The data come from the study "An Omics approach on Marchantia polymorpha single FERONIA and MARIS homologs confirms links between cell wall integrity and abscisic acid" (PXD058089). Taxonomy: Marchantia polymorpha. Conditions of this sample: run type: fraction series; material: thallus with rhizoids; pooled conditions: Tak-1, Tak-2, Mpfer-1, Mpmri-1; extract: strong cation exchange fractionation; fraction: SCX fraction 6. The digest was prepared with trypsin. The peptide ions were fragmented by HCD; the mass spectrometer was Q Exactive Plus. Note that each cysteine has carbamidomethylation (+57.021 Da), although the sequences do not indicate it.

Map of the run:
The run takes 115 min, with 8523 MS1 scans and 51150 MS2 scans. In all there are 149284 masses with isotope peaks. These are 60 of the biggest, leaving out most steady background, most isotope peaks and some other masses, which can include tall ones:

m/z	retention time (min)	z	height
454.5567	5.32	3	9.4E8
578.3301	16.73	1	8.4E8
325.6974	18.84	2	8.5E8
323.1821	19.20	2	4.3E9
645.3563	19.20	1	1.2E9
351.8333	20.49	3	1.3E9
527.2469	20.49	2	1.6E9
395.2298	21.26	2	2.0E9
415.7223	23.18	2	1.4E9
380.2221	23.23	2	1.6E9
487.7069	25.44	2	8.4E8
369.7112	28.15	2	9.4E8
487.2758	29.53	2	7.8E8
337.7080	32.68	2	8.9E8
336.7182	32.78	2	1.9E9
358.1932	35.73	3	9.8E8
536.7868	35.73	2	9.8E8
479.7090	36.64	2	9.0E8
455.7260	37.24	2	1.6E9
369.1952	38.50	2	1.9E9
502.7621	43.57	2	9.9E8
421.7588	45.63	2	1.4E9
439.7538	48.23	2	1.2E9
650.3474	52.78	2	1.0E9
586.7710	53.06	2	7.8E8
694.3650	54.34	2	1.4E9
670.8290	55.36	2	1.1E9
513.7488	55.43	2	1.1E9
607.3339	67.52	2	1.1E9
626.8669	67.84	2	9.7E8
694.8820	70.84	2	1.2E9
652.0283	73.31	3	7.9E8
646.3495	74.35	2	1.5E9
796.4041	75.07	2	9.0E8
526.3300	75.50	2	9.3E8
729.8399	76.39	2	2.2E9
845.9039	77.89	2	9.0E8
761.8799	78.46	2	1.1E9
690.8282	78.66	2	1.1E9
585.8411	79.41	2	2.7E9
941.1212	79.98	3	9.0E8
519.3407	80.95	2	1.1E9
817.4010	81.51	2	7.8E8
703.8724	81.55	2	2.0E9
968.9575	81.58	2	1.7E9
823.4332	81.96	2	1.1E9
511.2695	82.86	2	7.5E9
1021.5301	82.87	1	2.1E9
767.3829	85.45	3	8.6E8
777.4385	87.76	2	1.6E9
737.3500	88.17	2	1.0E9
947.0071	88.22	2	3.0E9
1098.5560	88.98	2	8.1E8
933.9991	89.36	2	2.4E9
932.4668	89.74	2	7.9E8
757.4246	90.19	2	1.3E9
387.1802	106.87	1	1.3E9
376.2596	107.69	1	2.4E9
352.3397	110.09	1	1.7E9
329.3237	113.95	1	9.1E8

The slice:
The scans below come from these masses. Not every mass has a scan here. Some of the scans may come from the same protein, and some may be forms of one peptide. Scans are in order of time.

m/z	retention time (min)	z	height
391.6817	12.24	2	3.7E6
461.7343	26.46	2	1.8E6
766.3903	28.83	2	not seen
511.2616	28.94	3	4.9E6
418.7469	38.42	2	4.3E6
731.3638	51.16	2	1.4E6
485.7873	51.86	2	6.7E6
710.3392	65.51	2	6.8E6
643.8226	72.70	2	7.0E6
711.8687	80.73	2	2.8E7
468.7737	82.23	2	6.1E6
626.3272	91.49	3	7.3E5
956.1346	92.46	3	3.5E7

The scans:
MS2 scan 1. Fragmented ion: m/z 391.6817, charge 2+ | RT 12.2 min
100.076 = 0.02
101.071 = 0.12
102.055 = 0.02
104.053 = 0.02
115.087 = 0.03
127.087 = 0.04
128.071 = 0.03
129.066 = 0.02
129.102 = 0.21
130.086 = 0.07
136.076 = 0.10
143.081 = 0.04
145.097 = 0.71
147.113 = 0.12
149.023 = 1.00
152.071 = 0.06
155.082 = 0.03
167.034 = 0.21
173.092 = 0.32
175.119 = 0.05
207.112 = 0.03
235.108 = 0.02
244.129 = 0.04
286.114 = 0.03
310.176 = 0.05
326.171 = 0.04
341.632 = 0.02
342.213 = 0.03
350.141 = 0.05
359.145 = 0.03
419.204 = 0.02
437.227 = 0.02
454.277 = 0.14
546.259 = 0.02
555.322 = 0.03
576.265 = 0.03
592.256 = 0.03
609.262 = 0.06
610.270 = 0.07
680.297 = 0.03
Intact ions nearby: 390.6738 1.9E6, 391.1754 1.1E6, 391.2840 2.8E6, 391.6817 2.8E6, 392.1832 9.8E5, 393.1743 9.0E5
Sequence: unknown

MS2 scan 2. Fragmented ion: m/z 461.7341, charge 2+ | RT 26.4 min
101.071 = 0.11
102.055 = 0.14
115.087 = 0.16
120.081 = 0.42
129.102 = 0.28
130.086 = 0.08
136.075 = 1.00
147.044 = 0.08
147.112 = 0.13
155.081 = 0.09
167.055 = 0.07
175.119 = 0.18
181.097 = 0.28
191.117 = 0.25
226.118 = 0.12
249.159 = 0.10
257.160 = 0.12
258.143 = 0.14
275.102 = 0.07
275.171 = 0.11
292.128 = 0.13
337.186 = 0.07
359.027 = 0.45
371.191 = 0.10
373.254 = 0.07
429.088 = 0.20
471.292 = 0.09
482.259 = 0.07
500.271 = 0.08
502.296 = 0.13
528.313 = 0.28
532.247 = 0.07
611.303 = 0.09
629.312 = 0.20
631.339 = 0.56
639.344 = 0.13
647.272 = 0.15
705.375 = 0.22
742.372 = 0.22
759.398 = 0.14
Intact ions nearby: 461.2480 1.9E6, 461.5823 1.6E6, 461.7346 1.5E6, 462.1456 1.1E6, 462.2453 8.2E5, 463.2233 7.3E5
Sequence: YQEEVVR - firm, 99%
Source protein: MalT-like TPR region domain-containing protein (AXG93_3384s1630, A0A176WF28)
What each peak is:
| m/z | ion |
|---|---|
| 175.12 | y1 |
| 373.25 | y3 |
| 502.30 | y4 |
| 631.34 | y5 |
| 759.40 | y6 |
| 292.13 | b2 |
| 257.16 | y2-NH3 |
| 742.37 | y6-NH3 |
| 275.10 | b2-NH3 |
| 101.07 | imm(Q) |
| 102.06 | imm(E) |
| 136.08 | imm(Y) |

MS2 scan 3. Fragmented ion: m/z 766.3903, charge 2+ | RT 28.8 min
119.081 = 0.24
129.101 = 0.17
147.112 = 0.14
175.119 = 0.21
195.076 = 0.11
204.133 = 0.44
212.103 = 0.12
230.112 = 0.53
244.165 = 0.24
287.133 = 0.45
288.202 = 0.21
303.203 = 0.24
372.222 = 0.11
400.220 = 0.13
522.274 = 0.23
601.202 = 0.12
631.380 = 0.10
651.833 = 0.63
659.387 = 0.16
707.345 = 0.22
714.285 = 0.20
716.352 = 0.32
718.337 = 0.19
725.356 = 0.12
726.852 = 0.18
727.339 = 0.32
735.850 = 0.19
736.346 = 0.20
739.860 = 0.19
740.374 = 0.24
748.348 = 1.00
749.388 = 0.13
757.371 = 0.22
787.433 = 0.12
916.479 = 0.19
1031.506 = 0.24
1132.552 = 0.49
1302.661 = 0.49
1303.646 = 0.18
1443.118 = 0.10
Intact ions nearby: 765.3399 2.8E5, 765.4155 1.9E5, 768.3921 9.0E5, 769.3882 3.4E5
Sequence: TQGLTDEQKNEIR - firm, 99%
Source protein: Caltractin (AXG93_4461s1610, A0A176WPY9)
What each peak is:
| m/z | ion |
|---|---|
| 175.12 | y1 |
| 288.20 | y2 |
| 659.39 | y5 |
| 787.43 | y6 |
| 916.48 | y7 |
| 1031.51 | y8 |
| 1132.55 | y9 |
| 1302.66 | y11 |
| 651.83 | y11^2+ |
| 230.11 | b2 |
| 287.13 | b3 |
| 400.22 | b4 |
| 707.35 | y12-NH3^2+ |
| 212.10 | b2-H2O |
| 372.22 | a4 |

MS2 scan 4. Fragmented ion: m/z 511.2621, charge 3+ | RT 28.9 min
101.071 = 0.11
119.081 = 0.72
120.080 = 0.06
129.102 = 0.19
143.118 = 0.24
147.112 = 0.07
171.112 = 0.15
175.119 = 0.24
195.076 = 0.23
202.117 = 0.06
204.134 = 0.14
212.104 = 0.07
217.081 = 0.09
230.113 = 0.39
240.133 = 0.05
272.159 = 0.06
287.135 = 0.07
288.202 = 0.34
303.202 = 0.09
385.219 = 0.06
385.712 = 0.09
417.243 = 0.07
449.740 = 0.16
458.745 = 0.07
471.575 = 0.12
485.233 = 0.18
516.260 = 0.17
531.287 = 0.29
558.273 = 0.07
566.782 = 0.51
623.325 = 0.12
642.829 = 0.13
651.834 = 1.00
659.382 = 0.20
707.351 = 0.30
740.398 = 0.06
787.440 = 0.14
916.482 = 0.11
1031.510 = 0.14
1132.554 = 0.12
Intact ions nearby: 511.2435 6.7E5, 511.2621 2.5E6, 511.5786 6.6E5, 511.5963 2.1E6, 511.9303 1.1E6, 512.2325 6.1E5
The same neutral mass as scan 3, at another charge and at about the same time. The peaks in common include scan 3's y1, y2, y5, y6, y7, y8, y9 and y11^2+.
Sequence: TQGLTDEQKNEIR - firm, 99%
Source protein: Caltractin (AXG93_4461s1610, A0A176WPY9)
What each peak is:
| m/z | ion |
|---|---|
| 175.12 | y1 |
| 288.20 | y2 |
| 417.24 | y3 |
| 531.29 | y4 |
| 659.38 | y5 |
| 787.44 | y6 |
| 916.48 | y7 |
| 458.75 | y7^2+ |
| 1031.51 | y8 |
| 516.26 | y8^2+ |
| 1132.55 | y9 |
| 566.78 | y9^2+ |
| 623.33 | y10^2+ |
| 651.83 | y11^2+ |
| 230.11 | b2 |
| 287.14 | b3 |
| 558.27 | b10^2+ |
| 385.22 | y6-H2O^2+ |
| 385.71 | y6-NH3^2+ |
| 449.74 | y7-H2O^2+ |
| 642.83 | y11-H2O^2+ |
| 707.35 | y12-NH3^2+ |
| 212.10 | b2-H2O |
| 202.12 | a2 |
| 143.12 | internal-GL-CO |
| 171.11 | internal-GL |
| 217.08 | internal-TD |
| 272.16 | internal-GLT |
| 101.07 | imm(Q) |

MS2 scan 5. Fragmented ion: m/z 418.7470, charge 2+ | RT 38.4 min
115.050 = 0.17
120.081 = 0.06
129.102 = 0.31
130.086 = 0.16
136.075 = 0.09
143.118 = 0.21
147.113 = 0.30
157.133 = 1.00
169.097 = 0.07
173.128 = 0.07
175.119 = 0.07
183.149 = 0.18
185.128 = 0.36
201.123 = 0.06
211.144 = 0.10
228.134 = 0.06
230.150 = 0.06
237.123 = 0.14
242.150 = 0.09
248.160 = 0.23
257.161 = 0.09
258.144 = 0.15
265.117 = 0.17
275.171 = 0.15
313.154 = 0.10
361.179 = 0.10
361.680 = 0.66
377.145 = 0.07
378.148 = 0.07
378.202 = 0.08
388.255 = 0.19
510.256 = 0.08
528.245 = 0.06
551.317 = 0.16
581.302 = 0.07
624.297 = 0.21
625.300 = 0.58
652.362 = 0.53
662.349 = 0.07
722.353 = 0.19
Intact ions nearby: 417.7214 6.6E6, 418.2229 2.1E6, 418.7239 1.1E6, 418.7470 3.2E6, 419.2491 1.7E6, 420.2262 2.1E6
Sequence: ALTYLQK - firm, 99%
Source protein: MalT-like TPR region domain-containing protein (AXG93_3384s1630, A0A176WF28)
What each peak is:
| m/z | ion |
|---|---|
| 147.11 | y1 |
| 275.17 | y2 |
| 388.26 | y3 |
| 551.32 | y4 |
| 652.36 | y5 |
| 185.13 | b2 |
| 129.10 | y1-H2O |
| 130.09 | y1-NH3 |
| 257.16 | y2-H2O |
| 258.14 | y2-NH3 |
| 157.13 | a2 |
| 237.12 | internal-TY-CO |
| 242.15 | internal-LQ |
| 265.12 | internal-TY |
| 378.20 | internal-LTY |
| 136.08 | imm(Y) |

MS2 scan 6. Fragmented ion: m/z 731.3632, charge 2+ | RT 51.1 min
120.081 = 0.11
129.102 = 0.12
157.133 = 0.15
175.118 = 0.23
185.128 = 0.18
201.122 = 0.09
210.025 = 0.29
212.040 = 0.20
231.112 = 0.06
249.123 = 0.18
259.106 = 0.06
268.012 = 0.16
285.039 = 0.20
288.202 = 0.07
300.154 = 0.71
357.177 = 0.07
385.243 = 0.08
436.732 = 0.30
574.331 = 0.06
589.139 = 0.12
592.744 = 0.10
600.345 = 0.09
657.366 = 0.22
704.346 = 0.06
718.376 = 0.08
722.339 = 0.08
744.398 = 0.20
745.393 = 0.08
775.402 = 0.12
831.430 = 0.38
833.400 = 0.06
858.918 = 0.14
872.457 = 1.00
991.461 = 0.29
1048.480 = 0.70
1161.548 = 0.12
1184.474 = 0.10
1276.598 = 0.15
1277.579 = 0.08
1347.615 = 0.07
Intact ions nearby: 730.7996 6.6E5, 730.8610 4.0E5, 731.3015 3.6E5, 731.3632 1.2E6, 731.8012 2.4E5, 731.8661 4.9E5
Sequence: IADLGCSSGPNTIR with an M+1 precursor - firm, 99%
Source protein: Uncharacterized protein (AXG93_1219s1050, A0A176VKA9)
What each peak is:
| m/z | ion |
|---|---|
| 175.12 | y1 |
| 288.20 | y2 |
| 600.35 | y5 |
| 657.37 | y6 |
| 744.40 | y7 |
| 831.43 | y8 |
| 991.46 | y9 |
| 1048.48 | y10 |
| 1276.60 | y12 |
| 185.13 | b2 |
| 300.15 | b3 |
| 157.13 | a2 |
| 722.34 | p-NH3^2+ |
| 357.18 | internal-ADLG |

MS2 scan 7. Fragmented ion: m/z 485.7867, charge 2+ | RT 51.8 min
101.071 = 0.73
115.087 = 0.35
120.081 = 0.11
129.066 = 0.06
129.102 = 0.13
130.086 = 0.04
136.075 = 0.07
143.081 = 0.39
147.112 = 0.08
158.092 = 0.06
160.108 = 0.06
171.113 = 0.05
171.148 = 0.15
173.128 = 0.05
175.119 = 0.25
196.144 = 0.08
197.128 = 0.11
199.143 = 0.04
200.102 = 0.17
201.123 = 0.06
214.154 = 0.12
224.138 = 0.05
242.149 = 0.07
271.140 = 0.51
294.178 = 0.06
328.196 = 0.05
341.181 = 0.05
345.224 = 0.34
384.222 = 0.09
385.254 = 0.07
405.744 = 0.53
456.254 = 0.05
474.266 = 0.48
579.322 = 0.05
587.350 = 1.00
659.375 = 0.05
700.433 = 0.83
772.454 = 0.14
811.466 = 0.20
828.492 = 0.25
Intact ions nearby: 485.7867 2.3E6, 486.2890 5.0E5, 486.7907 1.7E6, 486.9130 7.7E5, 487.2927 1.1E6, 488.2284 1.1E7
Sequence: AAQIIEGIR - firm, 99%
Source protein: Caltractin (AXG93_4461s1610, A0A176WPY9)
What each peak is:
| m/z | ion |
|---|---|
| 175.12 | y1 |
| 345.22 | y3 |
| 474.27 | y4 |
| 587.35 | y5 |
| 294.18 | y5^2+ |
| 700.43 | y6 |
| 828.49 | y7 |
| 143.08 | b2 |
| 271.14 | b3 |
| 384.22 | b4 |
| 158.09 | y1-NH3 |
| 328.20 | y3-NH3 |
| 456.25 | y4-H2O |
| 811.47 | y7-NH3 |
| 405.74 | y7-H2O^2+ |
| 115.09 | a2 |
| 171.11 | internal-GI |
| 200.10 | internal-AQ |
| 214.15 | internal-QI-CO |
| 242.15 | internal-QI |
| 101.07 | imm(Q) |

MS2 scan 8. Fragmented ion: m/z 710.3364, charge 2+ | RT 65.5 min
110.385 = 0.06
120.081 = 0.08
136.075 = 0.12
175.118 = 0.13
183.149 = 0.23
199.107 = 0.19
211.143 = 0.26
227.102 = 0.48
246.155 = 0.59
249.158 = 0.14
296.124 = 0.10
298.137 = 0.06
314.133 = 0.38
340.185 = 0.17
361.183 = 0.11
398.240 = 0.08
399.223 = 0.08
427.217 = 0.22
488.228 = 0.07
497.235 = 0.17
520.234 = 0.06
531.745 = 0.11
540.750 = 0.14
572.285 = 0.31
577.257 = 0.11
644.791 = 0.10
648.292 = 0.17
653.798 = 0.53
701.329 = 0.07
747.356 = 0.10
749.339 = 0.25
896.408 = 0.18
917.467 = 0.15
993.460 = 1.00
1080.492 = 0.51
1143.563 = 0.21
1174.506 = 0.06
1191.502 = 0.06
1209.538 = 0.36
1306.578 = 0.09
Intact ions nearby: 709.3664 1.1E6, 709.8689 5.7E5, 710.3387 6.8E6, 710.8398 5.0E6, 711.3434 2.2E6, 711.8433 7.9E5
Sequence: LPESPFTATDDAR - good, 90%
Source protein: VOC domain-containing protein (AXG93_1748s1180, A0A176VKE7)
What each peak is:
| m/z | ion |
|---|---|
| 175.12 | y1 |
| 246.16 | y2 |
| 361.18 | y3 |
| 577.26 | y5 |
| 648.29 | y6 |
| 749.34 | y7 |
| 896.41 | y8 |
| 993.46 | y9 |
| 497.24 | y9^2+ |
| 1080.49 | y10 |
| 540.75 | y10^2+ |
| 1209.54 | y11 |
| 1306.58 | y12 |
| 653.80 | y12^2+ |
| 211.14 | b2 |
| 340.19 | b3 |
| 427.22 | b4 |
| 488.23 | y9-H2O^2+ |
| 531.75 | y10-H2O^2+ |
| 644.79 | y12-H2O^2+ |
| 183.15 | a2 |
| 399.22 | a4 |
| 701.33 | p-H2O^2+ |
| 199.11 | internal-PE-CO |
| 227.10 | internal-PE |
| 296.12 | internal-PES-H2O |
| 314.13 | internal-PES |
| 120.08 | imm(F) |
Likely co-fragmented peptide: IYPEAVNITEDR, 2+, precursor 710.36. Ions: y4 520.23, y6 747.36, y8 917.47, y10 1143.56

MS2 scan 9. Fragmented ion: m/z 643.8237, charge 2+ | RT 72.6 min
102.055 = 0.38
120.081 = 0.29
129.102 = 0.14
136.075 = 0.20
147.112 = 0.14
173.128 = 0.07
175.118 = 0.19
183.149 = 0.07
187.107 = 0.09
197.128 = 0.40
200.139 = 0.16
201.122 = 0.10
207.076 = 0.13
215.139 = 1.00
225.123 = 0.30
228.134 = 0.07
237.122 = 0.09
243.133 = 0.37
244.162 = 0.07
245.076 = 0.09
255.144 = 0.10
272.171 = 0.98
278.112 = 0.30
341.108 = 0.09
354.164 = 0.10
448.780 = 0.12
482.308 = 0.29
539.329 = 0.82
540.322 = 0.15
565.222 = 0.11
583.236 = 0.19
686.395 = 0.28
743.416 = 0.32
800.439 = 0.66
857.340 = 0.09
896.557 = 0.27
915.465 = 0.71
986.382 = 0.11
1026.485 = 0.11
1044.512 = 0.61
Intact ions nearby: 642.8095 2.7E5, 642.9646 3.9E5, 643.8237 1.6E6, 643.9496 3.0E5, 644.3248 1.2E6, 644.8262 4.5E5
Sequence: ELEDGGFGPIPR - firm, 99%
Source protein: Delta(3)-Delta(2)-enoyl-CoA isomerase (Mp_6g16330, A0AAF6BSN4)
What each peak is:
| m/z | ion |
|---|---|
| 175.12 | y1 |
| 272.17 | y2 |
| 482.31 | y4 |
| 539.33 | y5 |
| 686.40 | y6 |
| 743.42 | y7 |
| 800.44 | y8 |
| 915.47 | y9 |
| 1044.51 | y10 |
| 243.13 | b2 |
| 255.14 | y2-NH3 |
| 225.12 | b2-H2O |
| 354.16 | b3-H2O |
| 583.24 | b6-H2O |
| 102.06 | a1 |
| 215.14 | a2 |
| 245.08 | internal-ED |
| 120.08 | imm(F) |

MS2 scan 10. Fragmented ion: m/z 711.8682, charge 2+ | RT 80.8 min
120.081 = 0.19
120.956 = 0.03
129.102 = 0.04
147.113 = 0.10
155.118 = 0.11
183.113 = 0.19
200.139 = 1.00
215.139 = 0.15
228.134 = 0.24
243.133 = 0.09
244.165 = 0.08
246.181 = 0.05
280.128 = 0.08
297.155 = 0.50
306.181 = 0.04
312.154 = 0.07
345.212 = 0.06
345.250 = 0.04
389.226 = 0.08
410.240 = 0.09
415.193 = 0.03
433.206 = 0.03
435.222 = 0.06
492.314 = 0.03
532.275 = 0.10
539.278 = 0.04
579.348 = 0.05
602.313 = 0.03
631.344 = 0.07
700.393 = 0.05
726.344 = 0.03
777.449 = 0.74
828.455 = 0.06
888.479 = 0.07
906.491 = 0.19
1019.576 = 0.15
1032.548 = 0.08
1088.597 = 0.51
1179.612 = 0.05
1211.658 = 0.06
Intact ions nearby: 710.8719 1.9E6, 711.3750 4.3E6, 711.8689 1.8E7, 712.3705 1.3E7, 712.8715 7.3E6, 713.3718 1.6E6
Sequence: EIFGFQNIQTPK with an M+1 precursor - fair, 80%; alternatively none of these - speculative, 20%
Source protein: VOC domain-containing protein (AXG93_1748s1180, A0A176VKE7), if the peptide is right
What each peak is:
| m/z | ion |
|---|---|
| 147.11 | y1 |
| 244.17 | y2 |
| 345.21 | y3 |
| 700.39 | y6 |
| 828.46 | y7 |
| 1032.55 | y9 |
| 1179.61 | y10 |
| 243.13 | b2 |
| 129.10 | y1-H2O |
| 215.14 | a2 |
| 120.08 | imm(F) |

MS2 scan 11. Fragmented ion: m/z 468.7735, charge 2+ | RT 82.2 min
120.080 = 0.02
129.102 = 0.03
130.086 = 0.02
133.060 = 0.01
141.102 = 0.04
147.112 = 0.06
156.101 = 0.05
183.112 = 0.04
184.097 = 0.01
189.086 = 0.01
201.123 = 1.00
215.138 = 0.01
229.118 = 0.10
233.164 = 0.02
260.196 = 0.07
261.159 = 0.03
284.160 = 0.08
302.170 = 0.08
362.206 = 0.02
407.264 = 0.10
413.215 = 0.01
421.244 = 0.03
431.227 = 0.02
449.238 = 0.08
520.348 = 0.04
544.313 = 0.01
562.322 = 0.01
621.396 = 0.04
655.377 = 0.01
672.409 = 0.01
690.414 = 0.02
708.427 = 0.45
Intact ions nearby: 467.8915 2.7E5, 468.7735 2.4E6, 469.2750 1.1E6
Sequence: DISTIFLK - firm, 99%
Source protein: Uncharacterized protein (AXG93_1219s1050, A0A176VKA9)
What each peak is:
| m/z | ion |
|---|---|
| 147.11 | y1 |
| 260.20 | y2 |
| 407.26 | y3 |
| 520.35 | y4 |
| 621.40 | y5 |
| 708.43 | y6 |
| 229.12 | b2 |
| 129.10 | y1-H2O |
| 130.09 | y1-NH3 |
| 690.41 | y6-H2O |
| 201.12 | a2 |
| 189.09 | internal-ST |
| 215.14 | internal-TI |
| 233.16 | internal-IF-CO |
| 261.16 | internal-IF |
| 284.16 | internal-IST-H2O |
| 302.17 | internal-IST |
| 362.21 | internal-TIF |
| 449.24 | internal-STIF |
| 120.08 | imm(F) |

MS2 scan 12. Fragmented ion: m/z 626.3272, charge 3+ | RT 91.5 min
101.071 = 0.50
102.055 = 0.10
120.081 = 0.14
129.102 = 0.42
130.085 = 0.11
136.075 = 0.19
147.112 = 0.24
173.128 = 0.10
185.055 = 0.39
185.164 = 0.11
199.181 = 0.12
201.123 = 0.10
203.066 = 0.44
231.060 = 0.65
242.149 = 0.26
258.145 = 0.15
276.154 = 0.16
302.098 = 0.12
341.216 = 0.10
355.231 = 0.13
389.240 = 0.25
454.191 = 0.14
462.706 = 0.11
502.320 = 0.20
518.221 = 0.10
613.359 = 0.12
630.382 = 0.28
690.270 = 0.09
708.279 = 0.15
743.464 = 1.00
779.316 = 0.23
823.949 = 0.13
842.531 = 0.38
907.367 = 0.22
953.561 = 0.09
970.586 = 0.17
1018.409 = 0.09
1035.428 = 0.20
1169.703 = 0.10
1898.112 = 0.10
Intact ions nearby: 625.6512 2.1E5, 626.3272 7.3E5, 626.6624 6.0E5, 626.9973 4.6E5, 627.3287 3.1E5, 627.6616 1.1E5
Sequence: DDADKYAQQVIQILEK - firm, 99%
Source protein: MalT-like TPR region domain-containing protein (AXG93_3384s1630, A0A176WF28)
What each peak is:
| m/z | ion |
|---|---|
| 147.11 | y1 |
| 276.15 | y2 |
| 389.24 | y3 |
| 502.32 | y4 |
| 630.38 | y5 |
| 743.46 | y6 |
| 842.53 | y7 |
| 970.59 | y8 |
| 1169.70 | y10 |
| 823.95 | y14^2+ |
| 231.06 | b2 |
| 302.10 | b3 |
| 708.28 | b6 |
| 779.32 | b7 |
| 907.37 | b8 |
| 454.19 | b8^2+ |
| 1035.43 | b9 |
| 518.22 | b9^2+ |
| 129.10 | y1-H2O |
| 130.09 | y1-NH3 |
| 258.15 | y2-H2O |
| 613.36 | y5-NH3 |
| 953.56 | y8-NH3 |
| 690.27 | b6-H2O |
| 1018.41 | b9-NH3 |
| 203.07 | a2 |
| 242.15 | internal-IQ |
| 341.22 | internal-QVI |
| 355.23 | internal-IQI |
| 101.07 | imm(Q) |
| 102.06 | imm(E) |
| 136.08 | imm(Y) |

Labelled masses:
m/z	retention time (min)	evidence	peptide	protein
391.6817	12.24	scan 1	unknown	-
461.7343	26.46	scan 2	YQEEVVR	MalT-like TPR region domain-containing protein (A0A176WF28)
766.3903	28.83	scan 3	TQGLTDEQKNEIR	Caltractin (A0A176WPY9)
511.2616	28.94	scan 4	TQGLTDEQKNEIR	Caltractin (A0A176WPY9)
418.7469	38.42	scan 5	ALTYLQK	MalT-like TPR region domain-containing protein (A0A176WF28)
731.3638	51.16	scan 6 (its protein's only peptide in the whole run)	IADLGCSSGPNTIR with an M+1 precursor	Uncharacterized protein (A0A176VKA9) (rests on one peptide)
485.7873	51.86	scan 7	AAQIIEGIR	Caltractin (A0A176WPY9)
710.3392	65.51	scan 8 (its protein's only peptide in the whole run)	LPESPFTATDDAR	VOC domain-containing protein (A0A176VKE7) (rests on one peptide)
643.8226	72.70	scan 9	ELEDGGFGPIPR	Delta(3)-Delta(2)-enoyl-CoA isomerase (A0AAF6BSN4)
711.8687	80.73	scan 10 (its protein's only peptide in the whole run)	EIFGFQNIQTPK with an M+1 precursor (uncertain)	VOC domain-containing protein (A0A176VKE7), if the peptide is right (rests on one peptide)
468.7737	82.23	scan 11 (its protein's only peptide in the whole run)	DISTIFLK	Uncharacterized protein (A0A176VKA9) (rests on one peptide)
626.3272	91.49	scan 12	DDADKYAQQVIQILEK	MalT-like TPR region domain-containing protein (A0A176WF28)
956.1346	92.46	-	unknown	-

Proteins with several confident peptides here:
- Scans 2, 5 and 12: 3 peptides of MalT-like TPR region domain-containing protein (AXG93_3384s1630, A0A176WF28). These scans cover residues 213-219, 425-440 and 599-605 of its 640 residues.
- Scans 3, 4 and 7: 2 peptides of Caltractin (AXG93_4461s1610, A0A176WPY9). These scans cover residues 248-256 and 304-316 of its 454 residues.
- Scans 6 and 11: 2 peptides of Uncharacterized protein (AXG93_1219s1050, A0A176VKA9). These scans cover residues 67-80 and 299-306 of its 386 residues.